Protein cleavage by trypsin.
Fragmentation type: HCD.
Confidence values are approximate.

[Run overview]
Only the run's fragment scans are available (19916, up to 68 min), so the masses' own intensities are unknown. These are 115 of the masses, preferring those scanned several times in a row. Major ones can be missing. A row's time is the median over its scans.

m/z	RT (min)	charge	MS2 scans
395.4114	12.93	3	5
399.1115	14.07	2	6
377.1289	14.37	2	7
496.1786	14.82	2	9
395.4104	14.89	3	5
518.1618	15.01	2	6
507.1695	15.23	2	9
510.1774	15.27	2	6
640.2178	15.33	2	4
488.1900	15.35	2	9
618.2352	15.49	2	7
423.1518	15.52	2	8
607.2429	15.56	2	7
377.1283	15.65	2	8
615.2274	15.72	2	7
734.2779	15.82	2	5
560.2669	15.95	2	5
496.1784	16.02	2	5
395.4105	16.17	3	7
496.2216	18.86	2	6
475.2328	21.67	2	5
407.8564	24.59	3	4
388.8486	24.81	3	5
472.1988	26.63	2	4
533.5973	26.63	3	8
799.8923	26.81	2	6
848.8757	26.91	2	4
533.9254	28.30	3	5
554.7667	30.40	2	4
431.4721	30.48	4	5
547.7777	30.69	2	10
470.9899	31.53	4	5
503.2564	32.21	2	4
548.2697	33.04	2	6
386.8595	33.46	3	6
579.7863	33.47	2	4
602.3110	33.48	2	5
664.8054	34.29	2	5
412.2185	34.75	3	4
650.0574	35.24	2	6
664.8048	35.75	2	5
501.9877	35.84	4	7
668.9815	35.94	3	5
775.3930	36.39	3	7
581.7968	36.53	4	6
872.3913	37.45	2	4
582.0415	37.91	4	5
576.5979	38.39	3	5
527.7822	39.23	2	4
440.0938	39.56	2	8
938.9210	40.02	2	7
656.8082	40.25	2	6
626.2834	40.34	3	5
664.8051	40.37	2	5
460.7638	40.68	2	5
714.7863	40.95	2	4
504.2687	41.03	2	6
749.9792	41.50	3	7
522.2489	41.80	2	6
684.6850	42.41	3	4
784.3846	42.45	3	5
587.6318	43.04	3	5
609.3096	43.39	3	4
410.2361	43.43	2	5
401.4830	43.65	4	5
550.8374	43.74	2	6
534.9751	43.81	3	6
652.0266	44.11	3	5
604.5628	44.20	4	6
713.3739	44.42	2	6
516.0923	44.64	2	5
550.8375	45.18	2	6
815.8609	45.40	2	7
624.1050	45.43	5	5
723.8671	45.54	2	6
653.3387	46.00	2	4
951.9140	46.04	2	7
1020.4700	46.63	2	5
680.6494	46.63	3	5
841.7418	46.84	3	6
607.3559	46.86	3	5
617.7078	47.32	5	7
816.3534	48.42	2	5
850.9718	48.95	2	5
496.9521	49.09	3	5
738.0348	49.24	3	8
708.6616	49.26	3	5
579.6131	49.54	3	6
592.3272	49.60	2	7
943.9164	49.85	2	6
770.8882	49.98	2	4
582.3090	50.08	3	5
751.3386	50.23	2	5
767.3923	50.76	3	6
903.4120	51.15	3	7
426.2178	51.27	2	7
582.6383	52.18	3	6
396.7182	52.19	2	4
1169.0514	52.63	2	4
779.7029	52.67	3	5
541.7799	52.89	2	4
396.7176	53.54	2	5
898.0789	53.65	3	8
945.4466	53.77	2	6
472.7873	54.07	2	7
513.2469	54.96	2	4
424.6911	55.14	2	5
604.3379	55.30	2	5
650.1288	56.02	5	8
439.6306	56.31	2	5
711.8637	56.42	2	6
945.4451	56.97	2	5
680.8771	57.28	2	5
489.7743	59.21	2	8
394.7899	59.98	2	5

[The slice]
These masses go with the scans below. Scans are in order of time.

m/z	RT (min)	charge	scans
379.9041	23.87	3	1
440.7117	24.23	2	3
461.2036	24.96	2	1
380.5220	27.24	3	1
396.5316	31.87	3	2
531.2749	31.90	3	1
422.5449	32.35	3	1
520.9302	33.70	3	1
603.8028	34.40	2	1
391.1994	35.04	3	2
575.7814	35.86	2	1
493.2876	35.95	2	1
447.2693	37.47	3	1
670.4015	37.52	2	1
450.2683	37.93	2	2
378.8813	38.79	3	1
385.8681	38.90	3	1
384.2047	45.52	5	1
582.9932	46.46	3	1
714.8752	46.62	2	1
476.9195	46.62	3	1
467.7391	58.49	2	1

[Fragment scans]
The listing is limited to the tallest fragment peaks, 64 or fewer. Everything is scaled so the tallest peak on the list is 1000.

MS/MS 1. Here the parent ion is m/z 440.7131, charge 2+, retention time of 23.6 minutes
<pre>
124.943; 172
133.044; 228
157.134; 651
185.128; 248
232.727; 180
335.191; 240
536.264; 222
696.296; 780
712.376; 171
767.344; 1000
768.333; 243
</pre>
Matches:
1. LAC[+57.0215]NSTSK (confidence 99%)
Fragment annotation:
<pre>
124.943; 172 "?"
133.044; 228 "imm C(cam)"
157.134; 651 "a2"
185.128; 248 "b2"
232.727; 180 "?"
335.191; 240 "y3"
536.264; 222 "y5"
696.296; 780 "y6"
712.376; 171 "?"
767.344; 1000 "y7"
768.333; 243 "?"
</pre>

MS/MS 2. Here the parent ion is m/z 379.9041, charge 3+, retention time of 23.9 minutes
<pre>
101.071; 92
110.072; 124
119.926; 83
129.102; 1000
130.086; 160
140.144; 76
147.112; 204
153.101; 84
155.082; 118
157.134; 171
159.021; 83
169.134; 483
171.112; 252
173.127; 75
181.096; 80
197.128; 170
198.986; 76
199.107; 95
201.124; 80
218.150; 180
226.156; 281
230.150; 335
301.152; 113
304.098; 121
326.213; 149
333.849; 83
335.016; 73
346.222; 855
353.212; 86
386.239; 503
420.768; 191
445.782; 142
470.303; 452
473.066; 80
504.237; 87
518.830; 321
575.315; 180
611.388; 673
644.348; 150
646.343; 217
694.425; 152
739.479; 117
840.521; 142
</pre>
Matches:
1. TPVTKPKPAAK (confidence 99%)
Fragment annotation:
<pre>
101.071; 92 "?"
110.072; 124 "?"
119.926; 83 "?"
129.102; 1000 "y1-18"
130.086; 160 "y1-17"
140.144; 76 "?"
147.112; 204 "y1"
153.101; 84 "?"
155.082; 118 "?"
157.134; 171 "?"
159.021; 83 "?"
169.134; 483 "?"
171.112; 252 "a2"
173.127; 75 "?"
181.096; 80 "b2-18"
197.128; 170 "?"
198.986; 76 "?"
199.107; 95 "b2"
201.124; 80 "y2-17"
218.150; 180 "y2"
226.156; 281 "?"
230.150; 335 "?"
301.152; 113 "?"
304.098; 121 "?"
326.213; 149 "?"
333.849; 83 "?"
335.016; 73 "?"
346.222; 855 "y10(3+)"
353.212; 86 "?"
386.239; 503 "y4"
420.768; 191 "y8(2+)"
445.782; 142 "?"
470.303; 452 "y9(2+)"
473.066; 80 "?"
504.237; 87 "?"
518.830; 321 "y10(2+)"
575.315; 180 "?"
611.388; 673 "y6"
644.348; 150 "?"
646.343; 217 "?"
694.425; 152 "?"
739.479; 117 "y7"
840.521; 142 "y8"
</pre>

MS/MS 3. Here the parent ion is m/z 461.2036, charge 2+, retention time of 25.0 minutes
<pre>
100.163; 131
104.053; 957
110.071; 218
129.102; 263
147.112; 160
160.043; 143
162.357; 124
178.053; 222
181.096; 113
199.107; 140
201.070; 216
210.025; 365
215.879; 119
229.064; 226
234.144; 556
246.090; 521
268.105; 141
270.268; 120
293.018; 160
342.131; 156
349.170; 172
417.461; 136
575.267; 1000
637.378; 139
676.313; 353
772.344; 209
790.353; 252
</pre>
Matches:
1. MNTPEDSK (confidence 99%)
Fragment annotation:
<pre>
100.163; 131 "?"
104.053; 957 "imm M"
110.071; 218 "?"
129.102; 263 "y1-18"
147.112; 160 "y1"
160.043; 143 "?"
162.357; 124 "?"
178.053; 222 "?"
181.096; 113 "int(TP-18)"
199.107; 140 "int(TP)"
201.070; 216 "?"
210.025; 365 "?"
215.879; 119 "?"
229.064; 226 "b2-17"
234.144; 556 "y2"
246.090; 521 "b2"
268.105; 141 "?"
270.268; 120 "?"
293.018; 160 "?"
342.131; 156 "int(PED)"
349.170; 172 "y3"
417.461; 136 "?"
575.267; 1000 "y5"
637.378; 139 "?"
676.313; 353 "y6"
772.344; 209 "y7-18"
790.353; 252 "y7"
</pre>

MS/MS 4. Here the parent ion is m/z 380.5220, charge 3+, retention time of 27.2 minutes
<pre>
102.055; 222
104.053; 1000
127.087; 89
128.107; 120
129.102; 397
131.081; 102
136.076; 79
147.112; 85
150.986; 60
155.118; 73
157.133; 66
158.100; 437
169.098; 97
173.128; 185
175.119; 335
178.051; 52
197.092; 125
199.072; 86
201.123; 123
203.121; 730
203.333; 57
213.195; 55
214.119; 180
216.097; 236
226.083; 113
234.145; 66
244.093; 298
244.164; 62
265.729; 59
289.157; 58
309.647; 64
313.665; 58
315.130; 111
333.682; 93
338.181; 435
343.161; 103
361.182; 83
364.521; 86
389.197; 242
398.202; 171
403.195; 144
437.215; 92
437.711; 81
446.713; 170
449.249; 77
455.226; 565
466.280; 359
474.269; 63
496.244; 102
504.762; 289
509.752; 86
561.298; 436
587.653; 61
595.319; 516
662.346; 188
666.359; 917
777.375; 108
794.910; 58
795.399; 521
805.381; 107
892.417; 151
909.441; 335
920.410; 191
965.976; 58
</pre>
Matches:
1. MVNEAEKYR (confidence 99%)
Fragment annotation:
<pre>
102.055; 222 "imm E"
104.053; 1000 "imm M"
127.087; 89 "?"
128.107; 120 "?"
129.102; 397 "?"
131.081; 102 "?"
136.076; 79 "imm Y"
147.112; 85 "?"
150.986; 60 "?"
155.118; 73 "?"
157.133; 66 "?"
158.100; 437 "?"
169.098; 97 "?"
173.128; 185 "?"
175.119; 335 "y1"
178.051; 52 "?"
197.092; 125 "?"
199.072; 86 "?"
201.123; 123 "?"
203.121; 730 "a2"
203.333; 57 "?"
213.195; 55 "?"
214.119; 180 "int(VN)"
216.097; 236 "int(NE-28)"
226.083; 113 "int(NE-18)"
234.145; 66 "?"
244.093; 298 "int(NE)"
244.164; 62 "?"
265.729; 59 "?"
289.157; 58 "y4-18(2+)"
309.647; 64 "?"
313.665; 58 "?"
315.130; 111 "int(NEA)"
333.682; 93 "y5(2+)"
338.181; 435 "y2"
343.161; 103 "int(VNE)"
361.182; 83 "?"
364.521; 86 "?"
389.197; 242 "y6-18(2+)"
398.202; 171 "y6(2+)"
403.195; 144 "?"
437.215; 92 "?"
437.711; 81 "?"
446.713; 170 "y7-17(2+)"
449.249; 77 "y3-17"
455.226; 565 "y7(2+)"
466.280; 359 "y3"
474.269; 63 "?"
496.244; 102 "y8-17(2+)"
504.762; 289 "y8(2+)"
509.752; 86 "?"
561.298; 436 "?"
587.653; 61 "?"
595.319; 516 "y4"
662.346; 188 "?"
666.359; 917 "y5"
777.375; 108 "?"
794.910; 58 "?"
795.399; 521 "y6"
805.381; 107 "?"
892.417; 151 "y7-17"
909.441; 335 "y7"
920.410; 191 "?"
965.976; 58 "?"
</pre>

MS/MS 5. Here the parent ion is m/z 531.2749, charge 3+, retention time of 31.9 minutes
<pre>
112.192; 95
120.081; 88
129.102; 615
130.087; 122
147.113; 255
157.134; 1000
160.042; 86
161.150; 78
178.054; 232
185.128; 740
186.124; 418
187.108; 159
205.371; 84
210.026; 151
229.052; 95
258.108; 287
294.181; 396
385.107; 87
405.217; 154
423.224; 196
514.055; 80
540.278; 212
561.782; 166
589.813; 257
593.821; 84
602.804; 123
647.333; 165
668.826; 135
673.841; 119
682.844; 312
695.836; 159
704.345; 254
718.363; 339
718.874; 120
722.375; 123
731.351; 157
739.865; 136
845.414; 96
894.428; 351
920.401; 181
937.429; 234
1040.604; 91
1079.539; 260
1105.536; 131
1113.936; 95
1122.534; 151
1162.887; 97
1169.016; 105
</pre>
Matches:
1. LAADVGKGDGQR[+0.9840]EFK (confidence 99%)
Fragment annotation:
<pre>
112.192; 95 "?"
120.081; 88 "imm F"
129.102; 615 "y1-18"
130.087; 122 "y1-17"
147.113; 255 "y1"
157.134; 1000 "a2"
160.042; 86 "?"
161.150; 78 "?"
178.054; 232 "?"
185.128; 740 "b2"
186.124; 418 "int(GK)"
187.108; 159 "?"
205.371; 84 "?"
210.026; 151 "?"
229.052; 95 "?"
258.108; 287 "int(AAD)"
294.181; 396 "y2"
385.107; 87 "?"
405.217; 154 "y3-18"
423.224; 196 "y3"
514.055; 80 "?"
540.278; 212 "?"
561.782; 166 "y10(2+)"
589.813; 257 "?"
593.821; 84 "?"
602.804; 123 "y11-17(2+)"
647.333; 165 "?"
668.826; 135 "y12(2+)"
673.841; 119 "?"
682.844; 312 "?"
695.836; 159 "y13-17(2+)"
704.345; 254 "y13(2+)"
718.363; 339 "?"
718.874; 120 "?"
722.375; 123 "?"
731.351; 157 "y14-17(2+)"
739.865; 136 "y14(2+)"
845.414; 96 "?"
894.428; 351 "?"
920.401; 181 "y8-17"
937.429; 234 "y8"
1040.604; 91 "?"
1079.539; 260 "?"
1105.536; 131 "y10-17"
1113.936; 95 "?"
1122.534; 151 "?"
1162.887; 97 "?"
1169.016; 105 "?"
</pre>

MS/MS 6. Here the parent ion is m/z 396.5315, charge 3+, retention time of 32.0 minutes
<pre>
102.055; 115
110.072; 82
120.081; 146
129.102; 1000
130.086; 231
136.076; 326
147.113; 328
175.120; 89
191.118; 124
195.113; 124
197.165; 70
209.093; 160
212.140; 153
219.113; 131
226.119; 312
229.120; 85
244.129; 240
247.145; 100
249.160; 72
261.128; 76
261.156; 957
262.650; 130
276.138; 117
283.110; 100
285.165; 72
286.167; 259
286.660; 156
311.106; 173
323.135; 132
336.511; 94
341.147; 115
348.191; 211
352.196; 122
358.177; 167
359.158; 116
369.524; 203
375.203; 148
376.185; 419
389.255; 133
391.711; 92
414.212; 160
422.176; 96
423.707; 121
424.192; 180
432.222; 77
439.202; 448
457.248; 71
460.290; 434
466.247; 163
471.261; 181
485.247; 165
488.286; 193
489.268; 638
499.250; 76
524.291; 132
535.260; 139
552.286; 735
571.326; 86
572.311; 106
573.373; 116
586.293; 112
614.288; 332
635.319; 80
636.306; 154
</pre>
Matches:
1. KM[+15.9949]YLM[+15.9949]LDNK (confidence 99%)
Fragment annotation:
<pre>
102.055; 115 "?"
110.072; 82 "?"
120.081; 146 "?"
129.102; 1000 "y1-18"
130.086; 231 "y1-17"
136.076; 326 "imm Y"
147.113; 328 "y1"
175.120; 89 "?"
191.118; 124 "?"
195.113; 124 "?"
197.165; 70 "?"
209.093; 160 "?"
212.140; 153 "b2-64"
219.113; 131 "?"
226.119; 312 "?"
229.120; 85 "int(LD)"
244.129; 240 "y2-17"
247.145; 100 "?"
249.160; 72 "?"
261.128; 76 "int(LM[+15.9949])"
261.156; 957 "y2"
262.650; 130 "?"
276.138; 117 "b2"
283.110; 100 "int(M[+15.9949]Y-28)"
285.165; 72 "?"
286.167; 259 "?"
286.660; 156 "?"
311.106; 173 "int(M[+15.9949]Y)"
323.135; 132 "?"
336.511; 94 "?"
341.147; 115 "?"
348.191; 211 "?"
352.196; 122 "?"
358.177; 167 "y3-18"
359.158; 116 "y3-17"
369.524; 203 "?"
375.203; 148 "y6(2+)"
376.185; 419 "y3"
389.255; 133 "?"
391.711; 92 "?"
414.212; 160 "?"
422.176; 96 "b3-17"
423.707; 121 "?"
424.192; 180 "int(M[+15.9949]YL)"
432.222; 77 "?"
439.202; 448 "b3"
457.248; 71 "?"
460.290; 434 "?"
466.247; 163 "?"
471.261; 181 "y4-18"
485.247; 165 "?"
488.286; 193 "b4-64"
489.268; 638 "y4"
499.250; 76 "?"
524.291; 132 "a4"
535.260; 139 "b4-17"
552.286; 735 "b4"
571.326; 86 "?"
572.311; 106 "?"
573.373; 116 "?"
586.293; 112 "?"
614.288; 332 "?"
635.319; 80 "?"
636.306; 154 "y5"
</pre>

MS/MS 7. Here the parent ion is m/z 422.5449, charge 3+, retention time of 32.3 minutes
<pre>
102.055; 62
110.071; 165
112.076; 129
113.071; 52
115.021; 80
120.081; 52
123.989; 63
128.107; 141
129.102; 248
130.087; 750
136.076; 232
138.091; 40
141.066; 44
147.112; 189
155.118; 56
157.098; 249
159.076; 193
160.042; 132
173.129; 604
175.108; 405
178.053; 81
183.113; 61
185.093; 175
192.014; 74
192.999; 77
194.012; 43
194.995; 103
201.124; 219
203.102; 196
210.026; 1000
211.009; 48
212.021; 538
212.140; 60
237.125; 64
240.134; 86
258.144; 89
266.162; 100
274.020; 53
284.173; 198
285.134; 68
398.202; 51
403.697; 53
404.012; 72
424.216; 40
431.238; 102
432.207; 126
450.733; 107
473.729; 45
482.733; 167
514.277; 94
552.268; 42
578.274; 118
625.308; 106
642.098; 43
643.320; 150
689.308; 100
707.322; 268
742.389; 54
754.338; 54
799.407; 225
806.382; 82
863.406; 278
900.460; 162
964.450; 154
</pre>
Matches:
1. TTVTGVEM[+15.9949]FHK (confidence 99%)
Fragment annotation:
<pre>
102.055; 62 "imm E"
110.071; 165 "imm H"
112.076; 129 "?"
113.071; 52 "?"
115.021; 80 "?"
120.081; 52 "imm F"
123.989; 63 "?"
128.107; 141 "?"
129.102; 248 "y1-18"
130.087; 750 "y1-17"
136.076; 232 "?"
138.091; 40 "?"
141.066; 44 "?"
147.112; 189 "y1"
155.118; 56 "?"
157.098; 249 "?"
159.076; 193 "?"
160.042; 132 "?"
173.129; 604 "?"
175.108; 405 "a2"
178.053; 81 "?"
183.113; 61 "?"
185.093; 175 "b2-18"
192.014; 74 "?"
192.999; 77 "?"
194.012; 43 "?"
194.995; 103 "?"
201.124; 219 "?"
203.102; 196 "b2"
210.026; 1000 "?"
211.009; 48 "?"
212.021; 538 "?"
212.140; 60 "?"
237.125; 64 "?"
240.134; 86 "int(VTG-18)"
258.144; 89 "int(VTG)"
266.162; 100 "y2-18"
274.020; 53 "?"
284.173; 198 "y2"
285.134; 68 "?"
398.202; 51 "?"
403.697; 53 "y6(2+)"
404.012; 72 "?"
424.216; 40 "?"
431.238; 102 "y3"
432.207; 126 "y7(2+)"
450.733; 107 "y8-64(2+)"
473.729; 45 "y8-18(2+)"
482.733; 167 "y8(2+)"
514.277; 94 "y4-64"
552.268; 42 "?"
578.274; 118 "y4"
625.308; 106 "?"
642.098; 43 "?"
643.320; 150 "y5-64"
689.308; 100 "y5-18"
707.322; 268 "y5"
742.389; 54 "y6-64"
754.338; 54 "?"
799.407; 225 "y7-64"
806.382; 82 "y6"
863.406; 278 "y7"
900.460; 162 "y8-64"
964.450; 154 "y8"
</pre>

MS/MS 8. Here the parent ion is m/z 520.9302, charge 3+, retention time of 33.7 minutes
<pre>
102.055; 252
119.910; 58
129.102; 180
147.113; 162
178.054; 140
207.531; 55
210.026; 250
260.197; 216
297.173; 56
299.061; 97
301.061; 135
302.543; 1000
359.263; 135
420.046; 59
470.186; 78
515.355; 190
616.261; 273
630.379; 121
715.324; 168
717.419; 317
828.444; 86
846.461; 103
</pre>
Matches:
1. NDKEEVESDGVVLK (confidence 99%)
Fragment annotation:
<pre>
102.055; 252 "imm E"
119.910; 58 "?"
129.102; 180 "y1-18"
147.113; 162 "y1"
178.054; 140 "?"
207.531; 55 "?"
210.026; 250 "?"
260.197; 216 "y2"
297.173; 56 "?"
299.061; 97 "?"
301.061; 135 "?"
302.543; 1000 "?"
359.263; 135 "y3"
420.046; 59 "?"
470.186; 78 "b4-17"
515.355; 190 "y5"
616.261; 273 "b5"
630.379; 121 "y6"
715.324; 168 "b6"
717.419; 317 "y7"
828.444; 86 "y8-18"
846.461; 103 "y8"
</pre>

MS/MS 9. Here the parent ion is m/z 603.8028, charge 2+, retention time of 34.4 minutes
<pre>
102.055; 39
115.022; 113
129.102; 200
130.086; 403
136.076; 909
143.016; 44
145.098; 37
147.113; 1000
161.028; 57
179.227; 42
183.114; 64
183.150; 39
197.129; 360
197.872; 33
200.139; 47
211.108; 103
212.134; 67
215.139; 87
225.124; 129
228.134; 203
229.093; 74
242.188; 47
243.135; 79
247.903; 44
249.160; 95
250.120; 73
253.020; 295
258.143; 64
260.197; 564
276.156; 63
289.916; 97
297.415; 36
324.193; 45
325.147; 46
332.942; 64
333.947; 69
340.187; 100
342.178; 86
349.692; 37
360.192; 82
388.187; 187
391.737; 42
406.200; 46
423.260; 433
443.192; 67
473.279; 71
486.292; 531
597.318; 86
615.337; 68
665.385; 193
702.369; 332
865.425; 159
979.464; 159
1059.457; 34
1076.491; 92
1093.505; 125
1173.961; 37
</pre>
Matches:
1. INNYSEPLEK (confidence 99%)
Fragment annotation:
<pre>
102.055; 39 "imm E"
115.022; 113 "?"
129.102; 200 "y1-18"
130.086; 403 "y1-17"
136.076; 909 "imm Y"
143.016; 44 "?"
145.098; 37 "?"
147.113; 1000 "y1"
161.028; 57 "?"
179.227; 42 "?"
183.114; 64 "?"
183.150; 39 "?"
197.129; 360 "?"
197.872; 33 "?"
200.139; 47 "a2"
211.108; 103 "b2-17"
212.134; 67 "?"
215.139; 87 "int(LE-28)"
225.124; 129 "int(LE-18)"
228.134; 203 "b2"
229.093; 74 "int(NN)"
242.188; 47 "?"
243.135; 79 "int(LE)"
247.903; 44 "?"
249.160; 95 "?"
250.120; 73 "?"
253.020; 295 "?"
258.143; 64 "y2-18"
260.197; 564 "?"
276.156; 63 "y2"
289.916; 97 "?"
297.415; 36 "?"
324.193; 45 "?"
325.147; 46 "b3-17"
332.942; 64 "?"
333.947; 69 "?"
340.187; 100 "int(EPL)"
342.178; 86 "b3"
349.692; 37 "?"
360.192; 82 "?"
388.187; 187 "?"
391.737; 42 "?"
406.200; 46 "?"
423.260; 433 "?"
443.192; 67 "?"
473.279; 71 "?"
486.292; 531 "y4"
597.318; 86 "y5-18"
615.337; 68 "y5"
665.385; 193 "?"
702.369; 332 "y6"
865.425; 159 "y7"
979.464; 159 "y8"
1059.457; 34 "?"
1076.491; 92 "y9-17"
1093.505; 125 "y9"
1173.961; 37 "?"
</pre>

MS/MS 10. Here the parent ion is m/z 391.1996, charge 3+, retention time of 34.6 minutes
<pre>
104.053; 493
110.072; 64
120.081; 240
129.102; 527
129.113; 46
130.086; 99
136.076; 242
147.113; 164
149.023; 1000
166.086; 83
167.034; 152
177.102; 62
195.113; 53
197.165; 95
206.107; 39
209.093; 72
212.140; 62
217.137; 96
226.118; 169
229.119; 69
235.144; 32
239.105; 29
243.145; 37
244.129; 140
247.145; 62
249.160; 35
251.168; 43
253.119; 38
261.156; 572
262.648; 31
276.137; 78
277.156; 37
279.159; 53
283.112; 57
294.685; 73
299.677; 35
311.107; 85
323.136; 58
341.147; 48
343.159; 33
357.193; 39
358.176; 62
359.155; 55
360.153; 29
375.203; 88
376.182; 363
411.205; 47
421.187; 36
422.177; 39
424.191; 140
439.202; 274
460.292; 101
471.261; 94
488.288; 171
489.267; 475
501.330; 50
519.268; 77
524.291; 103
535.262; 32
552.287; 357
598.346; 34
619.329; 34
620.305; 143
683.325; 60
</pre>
Relative to scan 6, the neutral mass is about 16.00 Da lighter. Shared peaks include scan 6's b2, b3, b4, y1, y2, y3 and y4. Shifted by that mass: that scan's y5 to 620.305.
Matches:
1. KM[+15.9949]YLMLDNK (confidence 99%)
Fragment annotation:
<pre>
104.053; 493 "imm M"
110.072; 64 "?"
120.081; 240 "?"
129.102; 527 "y1-18"
129.113; 46 "?"
130.086; 99 "y1-17"
136.076; 242 "imm Y"
147.113; 164 "y1"
149.023; 1000 "?"
166.086; 83 "?"
167.034; 152 "?"
177.102; 62 "?"
195.113; 53 "?"
197.165; 95 "?"
206.107; 39 "?"
209.093; 72 "?"
212.140; 62 "b2-64"
217.137; 96 "?"
226.118; 169 "?"
229.119; 69 "int(LD)"
235.144; 32 "?"
239.105; 29 "?"
243.145; 37 "y2-18"
244.129; 140 "y2-17"
247.145; 62 "?"
249.160; 35 "int(YL-28)"
251.168; 43 "?"
253.119; 38 "?"
261.156; 572 "y2"
262.648; 31 "?"
276.137; 78 "b2"
277.156; 37 "int(YL)"
279.159; 53 "?"
283.112; 57 "int(M[+15.9949]Y-28)"
294.685; 73 "?"
299.677; 35 "?"
311.107; 85 "int(M[+15.9949]Y)"
323.136; 58 "?"
341.147; 48 "?"
343.159; 33 "int(LDN)"
357.193; 39 "?"
358.176; 62 "?"
359.155; 55 "y3-17"
360.153; 29 "?"
375.203; 88 "b3-64"
376.182; 363 "y3"
411.205; 47 "a3"
421.187; 36 "b3-18"
422.177; 39 "b3-17"
424.191; 140 "int(M[+15.9949]YL)"
439.202; 274 "b3"
460.292; 101 "?"
471.261; 94 "?"
488.288; 171 "b4-64"
489.267; 475 "y4"
501.330; 50 "?"
519.268; 77 "?"
524.291; 103 "a4"
535.262; 32 "b4-17"
552.287; 357 "b4"
598.346; 34 "?"
619.329; 34 "b5-64"
620.305; 143 "y5"
683.325; 60 "b5"
</pre>

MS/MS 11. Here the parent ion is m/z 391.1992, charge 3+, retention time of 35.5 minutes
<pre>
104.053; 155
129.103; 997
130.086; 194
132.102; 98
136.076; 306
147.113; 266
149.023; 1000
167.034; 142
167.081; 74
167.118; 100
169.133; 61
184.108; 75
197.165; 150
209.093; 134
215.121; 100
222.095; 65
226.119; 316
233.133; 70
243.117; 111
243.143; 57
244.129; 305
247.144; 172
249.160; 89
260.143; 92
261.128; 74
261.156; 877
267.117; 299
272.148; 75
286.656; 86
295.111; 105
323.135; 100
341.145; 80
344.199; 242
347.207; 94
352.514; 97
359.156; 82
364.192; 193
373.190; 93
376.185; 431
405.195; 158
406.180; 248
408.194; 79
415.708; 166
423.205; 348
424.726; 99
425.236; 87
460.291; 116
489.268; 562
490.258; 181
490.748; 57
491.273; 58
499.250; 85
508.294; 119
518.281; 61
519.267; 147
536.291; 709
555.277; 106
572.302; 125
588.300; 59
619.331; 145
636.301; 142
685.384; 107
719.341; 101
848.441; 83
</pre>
Same precursor as scan 10. A modification may sit on another residue here, which would move the fragments between the two sites. Recurring here: that scan's y1, y2, y3 and y4.
Matches:
1. KMYLM[+15.9949]LDNK (confidence 99%)
Fragment annotation:
<pre>
104.053; 155 "imm M"
129.103; 997 "y1-18"
130.086; 194 "y1-17"
132.102; 98 "?"
136.076; 306 "imm Y"
147.113; 266 "y1"
149.023; 1000 "?"
167.034; 142 "?"
167.081; 74 "?"
167.118; 100 "?"
169.133; 61 "?"
184.108; 75 "?"
197.165; 150 "?"
209.093; 134 "?"
215.121; 100 "?"
222.095; 65 "?"
226.119; 316 "?"
233.133; 70 "int(LM[+15.9949]-28)"
243.117; 111 "b2-17"
243.143; 57 "y2-18"
244.129; 305 "y2-17"
247.144; 172 "?"
249.160; 89 "?"
260.143; 92 "b2"
261.128; 74 "int(LM[+15.9949])"
261.156; 877 "y2"
267.117; 299 "int(MY-28)"
272.148; 75 "?"
286.656; 86 "?"
295.111; 105 "int(MY)"
323.135; 100 "?"
341.145; 80 "?"
344.199; 242 "?"
347.207; 94 "?"
352.514; 97 "?"
359.156; 82 "y3-17"
364.192; 193 "?"
373.190; 93 "?"
376.185; 431 "y3"
405.195; 158 "b3-18"
406.180; 248 "b3-17"
408.194; 79 "int(MYL)"
415.708; 166 "?"
423.205; 348 "b3"
424.726; 99 "?"
425.236; 87 "?"
460.291; 116 "?"
489.268; 562 "y4"
490.258; 181 "?"
490.748; 57 "?"
491.273; 58 "?"
499.250; 85 "?"
508.294; 119 "a4"
518.281; 61 "b4-18"
519.267; 147 "b4-17"
536.291; 709 "b4"
555.277; 106 "?"
572.302; 125 "y5-64"
588.300; 59 "?"
619.331; 145 "b5-64"
636.301; 142 "y5"
685.384; 107 "y6-64"
719.341; 101 "?"
848.441; 83 "?"
</pre>

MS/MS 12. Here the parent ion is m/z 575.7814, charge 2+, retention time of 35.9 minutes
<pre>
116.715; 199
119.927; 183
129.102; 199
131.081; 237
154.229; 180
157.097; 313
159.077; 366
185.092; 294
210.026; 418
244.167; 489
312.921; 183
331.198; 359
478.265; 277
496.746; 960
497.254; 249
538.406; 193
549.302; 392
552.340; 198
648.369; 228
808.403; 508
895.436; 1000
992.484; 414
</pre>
Matches:
1. GTPSC[+57.0215]VAFSPK (confidence 99%)
Fragment annotation:
<pre>
116.715; 199 "?"
119.927; 183 "?"
129.102; 199 "y1-18"
131.081; 237 "a2"
154.229; 180 "?"
157.097; 313 "int(PS-28)"
159.077; 366 "b2"
185.092; 294 "int(PS)"
210.026; 418 "?"
244.167; 489 "y2"
312.921; 183 "?"
331.198; 359 "y3"
478.265; 277 "y4"
496.746; 960 "y9(2+)"
497.254; 249 "?"
538.406; 193 "?"
549.302; 392 "y5"
552.340; 198 "?"
648.369; 228 "y6"
808.403; 508 "y7"
895.436; 1000 "y8"
992.484; 414 "y9"
</pre>

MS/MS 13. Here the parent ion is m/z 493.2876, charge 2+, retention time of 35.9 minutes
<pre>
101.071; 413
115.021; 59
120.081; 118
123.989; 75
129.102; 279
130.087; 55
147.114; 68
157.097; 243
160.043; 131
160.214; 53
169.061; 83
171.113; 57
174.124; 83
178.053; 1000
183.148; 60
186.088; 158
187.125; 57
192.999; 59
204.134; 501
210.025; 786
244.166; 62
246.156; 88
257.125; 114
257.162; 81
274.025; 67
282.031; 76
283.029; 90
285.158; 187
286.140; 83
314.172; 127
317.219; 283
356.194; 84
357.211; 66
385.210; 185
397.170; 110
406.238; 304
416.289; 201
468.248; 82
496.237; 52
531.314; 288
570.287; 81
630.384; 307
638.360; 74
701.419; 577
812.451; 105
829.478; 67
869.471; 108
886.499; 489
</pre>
Matches:
1. VGQAVDVIGK (confidence 99%)
Fragment annotation:
<pre>
101.071; 413 "imm Q"
115.021; 59 "?"
120.081; 118 "?"
123.989; 75 "?"
129.102; 279 "a2"
130.087; 55 "y1-17"
147.114; 68 "y1"
157.097; 243 "b2"
160.043; 131 "?"
160.214; 53 "?"
169.061; 83 "?"
171.113; 57 "int(AV)"
174.124; 83 "?"
178.053; 1000 "?"
183.148; 60 "?"
186.088; 158 "int(GQ)"
187.125; 57 "?"
192.999; 59 "?"
204.134; 501 "y2"
210.025; 786 "?"
244.166; 62 "?"
246.156; 88 "?"
257.125; 114 "int(GQA)"
257.162; 81 "a3"
274.025; 67 "?"
282.031; 76 "?"
283.029; 90 "?"
285.158; 187 "b3"
286.140; 83 "int(AVD)"
314.172; 127 "int(VDV)"
317.219; 283 "y3"
356.194; 84 "b4"
357.211; 66 "?"
385.210; 185 "int(AVDV)"
397.170; 110 "?"
406.238; 304 "y8-18(2+)"
416.289; 201 "y4"
468.248; 82 "?"
496.237; 52 "?"
531.314; 288 "y5"
570.287; 81 "b6"
630.384; 307 "y6"
638.360; 74 "?"
701.419; 577 "y7"
812.451; 105 "y8-17"
829.478; 67 "y8"
869.471; 108 "y9-17"
886.499; 489 "y9"
</pre>

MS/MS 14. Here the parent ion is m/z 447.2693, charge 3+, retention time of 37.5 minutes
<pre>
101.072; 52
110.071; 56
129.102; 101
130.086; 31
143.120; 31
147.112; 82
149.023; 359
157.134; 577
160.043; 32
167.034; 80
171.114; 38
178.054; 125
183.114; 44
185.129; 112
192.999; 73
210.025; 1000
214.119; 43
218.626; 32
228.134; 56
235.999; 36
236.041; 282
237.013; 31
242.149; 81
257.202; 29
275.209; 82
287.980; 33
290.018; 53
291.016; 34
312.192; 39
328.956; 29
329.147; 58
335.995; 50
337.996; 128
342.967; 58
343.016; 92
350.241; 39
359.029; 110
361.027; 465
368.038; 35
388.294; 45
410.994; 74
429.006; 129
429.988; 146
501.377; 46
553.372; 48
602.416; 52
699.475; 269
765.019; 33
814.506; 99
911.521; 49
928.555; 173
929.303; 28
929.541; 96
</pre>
Matches:
1. ALGAVNDPTLLKK (confidence 99%)
Fragment annotation:
<pre>
101.072; 52 "?"
110.071; 56 "?"
129.102; 101 "y1-18"
130.086; 31 "y1-17"
143.120; 31 "?"
147.112; 82 "y1"
149.023; 359 "?"
157.134; 577 "a2"
160.043; 32 "?"
167.034; 80 "?"
171.114; 38 "?"
178.054; 125 "?"
183.114; 44 "?"
185.129; 112 "b2"
192.999; 73 "?"
210.025; 1000 "?"
214.119; 43 "?"
218.626; 32 "?"
228.134; 56 "int(GAV)"
235.999; 36 "?"
236.041; 282 "?"
237.013; 31 "?"
242.149; 81 "b3"
257.202; 29 "?"
275.209; 82 "y2"
287.980; 33 "?"
290.018; 53 "?"
291.016; 34 "?"
312.192; 39 "int(PTL)"
328.956; 29 "?"
329.147; 58 "int(VND)"
335.995; 50 "?"
337.996; 128 "?"
342.967; 58 "?"
343.016; 92 "?"
350.241; 39 "y6(2+)"
359.029; 110 "?"
361.027; 465 "?"
368.038; 35 "?"
388.294; 45 "y3"
410.994; 74 "?"
429.006; 129 "?"
429.988; 146 "?"
501.377; 46 "y4"
553.372; 48 "int(PTLLK)"
602.416; 52 "y5"
699.475; 269 "y6"
765.019; 33 "?"
814.506; 99 "y7"
911.521; 49 "y8-17"
928.555; 173 "y8"
929.303; 28 "?"
929.541; 96 "?"
</pre>

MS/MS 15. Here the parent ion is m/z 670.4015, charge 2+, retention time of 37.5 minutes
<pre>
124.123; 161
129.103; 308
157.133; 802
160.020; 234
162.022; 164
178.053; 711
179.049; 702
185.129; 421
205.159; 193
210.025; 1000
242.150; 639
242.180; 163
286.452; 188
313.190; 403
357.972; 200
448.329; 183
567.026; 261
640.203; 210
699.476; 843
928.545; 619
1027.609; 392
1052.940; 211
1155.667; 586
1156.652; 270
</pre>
The same neutral mass as scan 14, at another charge and at about the same time. Recurring here: scan 14's b2, b3, y6 and y8.
Matches:
1. ALGAVNDPTLLKK (confidence 90%)
Fragment annotation:
<pre>
124.123; 161 "?"
129.103; 308 "y1-18"
157.133; 802 "a2"
160.020; 234 "?"
162.022; 164 "?"
178.053; 711 "?"
179.049; 702 "?"
185.129; 421 "b2"
205.159; 193 "?"
210.025; 1000 "?"
242.150; 639 "b3"
242.180; 163 "?"
286.452; 188 "?"
313.190; 403 "b4"
357.972; 200 "?"
448.329; 183 "?"
567.026; 261 "?"
640.203; 210 "?"
699.476; 843 "y6"
928.545; 619 "y8"
1027.609; 392 "y9"
1052.940; 211 "?"
1155.667; 586 "y11"
1156.652; 270 "?"
</pre>

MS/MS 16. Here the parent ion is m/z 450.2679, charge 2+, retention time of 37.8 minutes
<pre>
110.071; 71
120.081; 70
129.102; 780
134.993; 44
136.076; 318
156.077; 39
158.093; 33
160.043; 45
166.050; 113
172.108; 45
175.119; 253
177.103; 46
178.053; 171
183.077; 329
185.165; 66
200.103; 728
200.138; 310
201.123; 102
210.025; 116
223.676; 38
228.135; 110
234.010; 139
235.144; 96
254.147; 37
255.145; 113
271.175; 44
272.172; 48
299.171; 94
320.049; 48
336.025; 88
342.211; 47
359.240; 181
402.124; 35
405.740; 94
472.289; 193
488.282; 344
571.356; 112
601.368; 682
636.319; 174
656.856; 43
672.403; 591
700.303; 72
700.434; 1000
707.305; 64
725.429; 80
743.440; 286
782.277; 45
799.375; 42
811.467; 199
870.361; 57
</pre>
Matches:
1. AQVIEALR (confidence 90%)
Fragment annotation:
<pre>
110.071; 71 "?"
120.081; 70 "?"
129.102; 780 "?"
134.993; 44 "?"
136.076; 318 "?"
156.077; 39 "?"
158.093; 33 "y1-17"
160.043; 45 "?"
166.050; 113 "?"
172.108; 45 "a2"
175.119; 253 "y1"
177.103; 46 "?"
178.053; 171 "?"
183.077; 329 "b2-17"
185.165; 66 "?"
200.103; 728 "b2"
200.138; 310 "int(QV-28)"
201.123; 102 "?"
210.025; 116 "?"
223.676; 38 "?"
228.135; 110 "int(QV)"
234.010; 139 "?"
235.144; 96 "?"
254.147; 37 "?"
255.145; 113 "?"
271.175; 44 "a3"
272.172; 48 "?"
299.171; 94 "b3"
320.049; 48 "?"
336.025; 88 "?"
342.211; 47 "y3-17"
359.240; 181 "y3"
402.124; 35 "?"
405.740; 94 "y7-18(2+)"
472.289; 193 "?"
488.282; 344 "y4"
571.356; 112 "?"
601.368; 682 "y5"
636.319; 174 "?"
656.856; 43 "?"
672.403; 591 "?"
700.303; 72 "?"
700.434; 1000 "y6"
707.305; 64 "?"
725.429; 80 "?"
743.440; 286 "?"
782.277; 45 "?"
799.375; 42 "?"
811.467; 199 "y7-17"
870.361; 57 "?"
</pre>

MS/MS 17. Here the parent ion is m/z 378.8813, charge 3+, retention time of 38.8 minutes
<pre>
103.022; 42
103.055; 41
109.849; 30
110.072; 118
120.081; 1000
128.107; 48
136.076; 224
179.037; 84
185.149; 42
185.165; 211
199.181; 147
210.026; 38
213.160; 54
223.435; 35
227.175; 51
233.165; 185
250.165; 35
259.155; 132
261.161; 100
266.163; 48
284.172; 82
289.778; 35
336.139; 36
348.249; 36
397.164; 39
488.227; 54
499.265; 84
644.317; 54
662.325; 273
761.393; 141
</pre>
Matches:
1. FLIVYTNHK (confidence 90%)
Fragment annotation:
<pre>
103.022; 42 "?"
103.055; 41 "?"
109.849; 30 "?"
110.072; 118 "imm H"
120.081; 1000 "imm F"
128.107; 48 "?"
136.076; 224 "imm Y"
179.037; 84 "?"
185.149; 42 "?"
185.165; 211 "int(IV-28)"
199.181; 147 "int(LI-28)"
210.026; 38 "?"
213.160; 54 "int(IV)"
223.435; 35 "?"
227.175; 51 "int(LI)"
233.165; 185 "a2"
250.165; 35 "?"
259.155; 132 "?"
261.161; 100 "b2"
266.163; 48 "y2-18"
284.172; 82 "y2"
289.778; 35 "?"
336.139; 36 "?"
348.249; 36 "?"
397.164; 39 "?"
488.227; 54 "?"
499.265; 84 "y4"
644.317; 54 "y5-18"
662.325; 273 "y5"
761.393; 141 "y6"
</pre>

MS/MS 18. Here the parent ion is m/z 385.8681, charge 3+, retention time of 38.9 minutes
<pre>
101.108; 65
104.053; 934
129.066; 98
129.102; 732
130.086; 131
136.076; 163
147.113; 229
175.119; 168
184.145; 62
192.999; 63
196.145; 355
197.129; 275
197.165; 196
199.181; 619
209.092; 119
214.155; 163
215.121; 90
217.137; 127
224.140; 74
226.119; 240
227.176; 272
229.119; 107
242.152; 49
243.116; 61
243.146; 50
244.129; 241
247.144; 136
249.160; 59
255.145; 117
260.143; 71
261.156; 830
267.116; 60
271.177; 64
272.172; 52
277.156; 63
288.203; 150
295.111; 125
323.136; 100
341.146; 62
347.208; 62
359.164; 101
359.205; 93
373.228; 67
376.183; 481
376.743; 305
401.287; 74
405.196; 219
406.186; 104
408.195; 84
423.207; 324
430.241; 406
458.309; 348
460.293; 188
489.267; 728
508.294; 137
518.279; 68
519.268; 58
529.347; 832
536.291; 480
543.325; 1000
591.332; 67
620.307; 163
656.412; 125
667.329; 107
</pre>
Compared with scan 11, this peptide measures about 15.99 Da lighter. Recurring here: scan 11's b2, b3, b4, y1, y2, y3 and y4. Shifted by that mass: scan 11's y5 to 620.307.
Matches:
1. KMYLMLDNK (confidence 99%)
Fragment annotation:
<pre>
101.108; 65 "a1"
104.053; 934 "imm M"
129.066; 98 "?"
129.102; 732 "y1-18"
130.086; 131 "y1-17"
136.076; 163 "imm Y"
147.113; 229 "y1"
175.119; 168 "?"
184.145; 62 "?"
192.999; 63 "?"
196.145; 355 "?"
197.129; 275 "?"
197.165; 196 "?"
199.181; 619 "?"
209.092; 119 "?"
214.155; 163 "?"
215.121; 90 "?"
217.137; 127 "?"
224.140; 74 "?"
226.119; 240 "?"
227.176; 272 "?"
229.119; 107 "?"
242.152; 49 "?"
243.116; 61 "b2-17"
243.146; 50 "y2-18"
244.129; 241 "y2-17"
247.144; 136 "?"
249.160; 59 "?"
255.145; 117 "?"
260.143; 71 "b2"
261.156; 830 "y2"
267.116; 60 "?"
271.177; 64 "?"
272.172; 52 "?"
277.156; 63 "?"
288.203; 150 "?"
295.111; 125 "?"
323.136; 100 "?"
341.146; 62 "?"
347.208; 62 "?"
359.164; 101 "?"
359.205; 93 "?"
373.228; 67 "?"
376.183; 481 "y3"
376.743; 305 "?"
401.287; 74 "?"
405.196; 219 "b3-18"
406.186; 104 "?"
408.195; 84 "int(MYL)"
423.207; 324 "b3"
430.241; 406 "?"
458.309; 348 "?"
460.293; 188 "?"
489.267; 728 "y4"
508.294; 137 "a4"
518.279; 68 "b4-18"
519.268; 58 "b4-17"
529.347; 832 "?"
536.291; 480 "b4"
543.325; 1000 "?"
591.332; 67 "?"
620.307; 163 "y5"
656.412; 125 "?"
667.329; 107 "b5"
</pre>
Further peaks fit a co-eluting peptide: LLLASPR (2+), giving y1 175.119, b2 227.176, y2 272.172, y3 359.205, y4 430.241, y5 543.325, y6 656.412

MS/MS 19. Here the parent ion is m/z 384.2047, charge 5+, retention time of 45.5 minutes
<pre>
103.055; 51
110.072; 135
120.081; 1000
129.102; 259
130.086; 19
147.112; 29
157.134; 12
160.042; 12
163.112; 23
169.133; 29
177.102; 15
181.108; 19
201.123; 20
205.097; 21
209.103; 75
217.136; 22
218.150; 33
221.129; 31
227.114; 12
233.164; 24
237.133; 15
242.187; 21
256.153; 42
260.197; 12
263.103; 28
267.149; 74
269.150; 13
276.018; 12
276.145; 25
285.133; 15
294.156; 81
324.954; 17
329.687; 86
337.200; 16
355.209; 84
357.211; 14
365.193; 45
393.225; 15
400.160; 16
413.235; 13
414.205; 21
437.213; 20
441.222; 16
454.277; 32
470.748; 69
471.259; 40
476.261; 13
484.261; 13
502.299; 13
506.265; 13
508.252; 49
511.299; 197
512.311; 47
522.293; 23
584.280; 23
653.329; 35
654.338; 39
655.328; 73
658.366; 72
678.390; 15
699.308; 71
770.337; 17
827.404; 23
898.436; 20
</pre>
Matches:
1. LKDLAHFDATFFGVHAK (confidence 99%)
Fragment annotation:
<pre>
103.055; 51 "?"
110.072; 135 "imm H"
120.081; 1000 "imm F"
129.102; 259 "y1-18"
130.086; 19 "y1-17"
147.112; 29 "y1"
157.134; 12 "?"
160.042; 12 "?"
163.112; 23 "?"
169.133; 29 "?"
177.102; 15 "int(FG-28)"
181.108; 19 "int(AH-28)"
201.123; 20 "y2-17"
205.097; 21 "int(FG)"
209.103; 75 "int(AH)"
217.136; 22 "?"
218.150; 33 "y2"
221.129; 31 "?"
227.114; 12 "?"
233.164; 24 "?"
237.133; 15 "int(VH)"
242.187; 21 "b2"
256.153; 42 "y5(2+)"
260.197; 12 "?"
263.103; 28 "int(FD)"
267.149; 74 "?"
269.150; 13 "y7(3+)"
276.018; 12 "?"
276.145; 25 "?"
285.133; 15 "int(HF)"
294.156; 81 "int(GVH)"
324.954; 17 "?"
329.687; 86 "y6(2+)"
337.200; 16 "y3-18"
355.209; 84 "y3"
357.211; 14 "b3"
365.193; 45 "int(GVHA)"
393.225; 15 "?"
400.160; 16 "int(HFD)"
413.235; 13 "b7(2+)"
414.205; 21 "?"
437.213; 20 "int(DLAH)"
441.222; 16 "int(FGVH)"
454.277; 32 "y4"
470.748; 69 "b8(2+)"
471.259; 40 "?"
476.261; 13 "?"
484.261; 13 "?"
502.299; 13 "?"
506.265; 13 "b9(2+)"
508.252; 49 "?"
511.299; 197 "y5"
512.311; 47 "?"
522.293; 23 "?"
584.280; 23 "?"
653.329; 35 "?"
654.338; 39 "?"
655.328; 73 "?"
658.366; 72 "y6"
678.390; 15 "b6"
699.308; 71 "?"
770.337; 17 "?"
827.404; 23 "?"
898.436; 20 "?"
</pre>

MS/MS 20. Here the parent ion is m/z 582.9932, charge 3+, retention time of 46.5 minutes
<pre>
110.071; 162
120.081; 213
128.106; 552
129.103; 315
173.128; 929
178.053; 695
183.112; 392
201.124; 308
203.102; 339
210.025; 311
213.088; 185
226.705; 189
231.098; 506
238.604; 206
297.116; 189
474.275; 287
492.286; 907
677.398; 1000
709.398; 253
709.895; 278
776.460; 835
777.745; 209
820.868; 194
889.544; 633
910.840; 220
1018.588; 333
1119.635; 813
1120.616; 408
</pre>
Matches:
1. VTEANLTELVGKPTFK (confidence 99%)
Fragment annotation:
<pre>
110.071; 162 "?"
120.081; 213 "imm F"
128.106; 552 "?"
129.103; 315 "y1-18"
173.128; 929 "a2"
178.053; 695 "?"
183.112; 392 "b2-18"
201.124; 308 "b2"
203.102; 339 "int(TE-28)"
210.025; 311 "?"
213.088; 185 "int(TE-18)"
226.705; 189 "?"
231.098; 506 "int(TE)"
238.604; 206 "?"
297.116; 189 "?"
474.275; 287 "y4-18"
492.286; 907 "y4"
677.398; 1000 "y6"
709.398; 253 "y13(2+)"
709.895; 278 "y13(2+) isotope"
776.460; 835 "y7"
777.745; 209 "?"
820.868; 194 "?"
889.544; 633 "y8"
910.840; 220 "?"
1018.588; 333 "y9"
1119.635; 813 "y10"
1120.616; 408 "?"
</pre>

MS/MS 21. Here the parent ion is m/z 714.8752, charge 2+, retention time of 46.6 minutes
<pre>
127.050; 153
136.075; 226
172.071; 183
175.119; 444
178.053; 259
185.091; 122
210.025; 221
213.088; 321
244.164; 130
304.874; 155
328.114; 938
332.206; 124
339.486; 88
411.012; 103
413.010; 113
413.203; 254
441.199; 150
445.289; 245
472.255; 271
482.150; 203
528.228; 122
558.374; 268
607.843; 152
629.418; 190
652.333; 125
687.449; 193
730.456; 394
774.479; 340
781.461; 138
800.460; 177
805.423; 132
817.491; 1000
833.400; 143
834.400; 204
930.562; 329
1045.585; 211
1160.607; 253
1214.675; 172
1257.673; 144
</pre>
Matches:
1. GNPDDLSTAILR[+0.9840]R (confidence 90%)
Fragment annotation:
<pre>
127.050; 153 "?"
136.075; 226 "?"
172.071; 183 "b2"
175.119; 444 "y1"
178.053; 259 "?"
185.091; 122 "int(PD-28)"
210.025; 221 "?"
213.088; 321 "int(PD)"
244.164; 130 "?"
304.874; 155 "?"
328.114; 938 "int(PDD)"
332.206; 124 "y2"
339.486; 88 "?"
411.012; 103 "?"
413.010; 113 "?"
413.203; 254 "?"
441.199; 150 "int(PDDL)"
445.289; 245 "y3"
472.255; 271 "?"
482.150; 203 "b5-17"
528.228; 122 "int(PDDLS)"
558.374; 268 "y4"
607.843; 152 "?"
629.418; 190 "y5"
652.333; 125 "?"
687.449; 193 "?"
730.456; 394 "y6"
774.479; 340 "?"
781.461; 138 "?"
800.460; 177 "y7-17"
805.423; 132 "?"
817.491; 1000 "y7"
833.400; 143 "?"
834.400; 204 "?"
930.562; 329 "y8"
1045.585; 211 "y9"
1160.607; 253 "y10"
1214.675; 172 "?"
1257.673; 144 "y11"
</pre>

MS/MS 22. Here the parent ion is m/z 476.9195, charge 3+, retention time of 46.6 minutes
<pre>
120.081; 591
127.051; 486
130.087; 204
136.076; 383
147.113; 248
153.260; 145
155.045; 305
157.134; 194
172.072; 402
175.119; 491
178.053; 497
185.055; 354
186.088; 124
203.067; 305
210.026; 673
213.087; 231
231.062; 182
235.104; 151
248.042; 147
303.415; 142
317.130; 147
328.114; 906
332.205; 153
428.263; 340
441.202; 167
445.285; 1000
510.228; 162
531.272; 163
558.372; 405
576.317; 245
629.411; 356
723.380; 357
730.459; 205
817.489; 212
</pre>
The same neutral mass as scan 21, in a different charge state and at about the same time. Recurring here: scan 21's b2, y1, y2, y3, y4, y5, y6 and y7.
Matches:
1. GNPDDLSTAILR[+0.9840]R (confidence 90%)
Fragment annotation:
<pre>
120.081; 591 "?"
127.051; 486 "?"
130.087; 204 "?"
136.076; 383 "?"
147.113; 248 "?"
153.260; 145 "?"
155.045; 305 "b2-17"
157.134; 194 "?"
172.072; 402 "b2"
175.119; 491 "y1"
178.053; 497 "?"
185.055; 354 "?"
186.088; 124 "?"
203.067; 305 "?"
210.026; 673 "?"
213.087; 231 "?"
231.062; 182 "?"
235.104; 151 "?"
248.042; 147 "?"
303.415; 142 "?"
317.130; 147 "?"
328.114; 906 "int(PDD)"
332.205; 153 "y2"
428.263; 340 "y3-17"
441.202; 167 "int(PDDL)"
445.285; 1000 "y3"
510.228; 162 "?"
531.272; 163 "?"
558.372; 405 "y4"
576.317; 245 "?"
629.411; 356 "y5"
723.380; 357 "?"
730.459; 205 "y6"
817.489; 212 "y7"
</pre>

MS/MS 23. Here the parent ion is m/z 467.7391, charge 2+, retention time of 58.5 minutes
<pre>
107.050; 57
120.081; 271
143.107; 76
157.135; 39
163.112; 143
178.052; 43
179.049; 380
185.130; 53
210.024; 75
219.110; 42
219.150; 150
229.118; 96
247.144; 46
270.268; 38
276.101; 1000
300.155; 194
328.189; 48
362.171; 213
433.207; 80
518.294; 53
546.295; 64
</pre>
Matches:
1. FVDIAIPC[+57.0215] (confidence 99%)
Fragment annotation:
<pre>
107.050; 57 "?"
120.081; 271 "imm F"
143.107; 76 "?"
157.135; 39 "int(IA-28)"
163.112; 143 "?"
178.052; 43 "?"
179.049; 380 "y1"
185.130; 53 "int(IA)"
210.024; 75 "?"
219.110; 42 "?"
219.150; 150 "a2"
229.118; 96 "int(DI)"
247.144; 46 "b2"
270.268; 38 "?"
276.101; 1000 "y2"
300.155; 194 "int(DIA)"
328.189; 48 "int(VDI)"
362.171; 213 "b3"
433.207; 80 "?"
518.294; 53 "a5"
546.295; 64 "b5"
</pre>

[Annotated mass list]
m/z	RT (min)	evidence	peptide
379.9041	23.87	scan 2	TPVTKPKPAAK
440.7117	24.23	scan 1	LAC[+57.0215]NSTSK
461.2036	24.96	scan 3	MNTPEDSK
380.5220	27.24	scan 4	MVNEAEKYR
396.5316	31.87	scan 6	KM[+15.9949]YLM[+15.9949]LDNK
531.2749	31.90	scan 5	LAADVGKGDGQR[+0.9840]EFK
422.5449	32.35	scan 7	TTVTGVEM[+15.9949]FHK
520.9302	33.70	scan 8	NDKEEVESDGVVLK
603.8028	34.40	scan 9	INNYSEPLEK
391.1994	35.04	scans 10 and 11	KMYLM[+15.9949]LDNK
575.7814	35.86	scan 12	GTPSC[+57.0215]VAFSPK
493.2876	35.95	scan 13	VGQAVDVIGK
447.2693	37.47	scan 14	ALGAVNDPTLLKK
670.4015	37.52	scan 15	ALGAVNDPTLLKK
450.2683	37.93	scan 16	AQVIEALR
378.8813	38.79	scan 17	FLIVYTNHK
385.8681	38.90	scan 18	KMYLMLDNK
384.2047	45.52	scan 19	LKDLAHFDATFFGVHAK
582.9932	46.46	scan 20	VTEANLTELVGKPTFK
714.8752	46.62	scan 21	GNPDDLSTAILR[+0.9840]R
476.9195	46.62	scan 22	GNPDDLSTAILR[+0.9840]R
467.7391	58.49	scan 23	FVDIAIPC[+57.0215]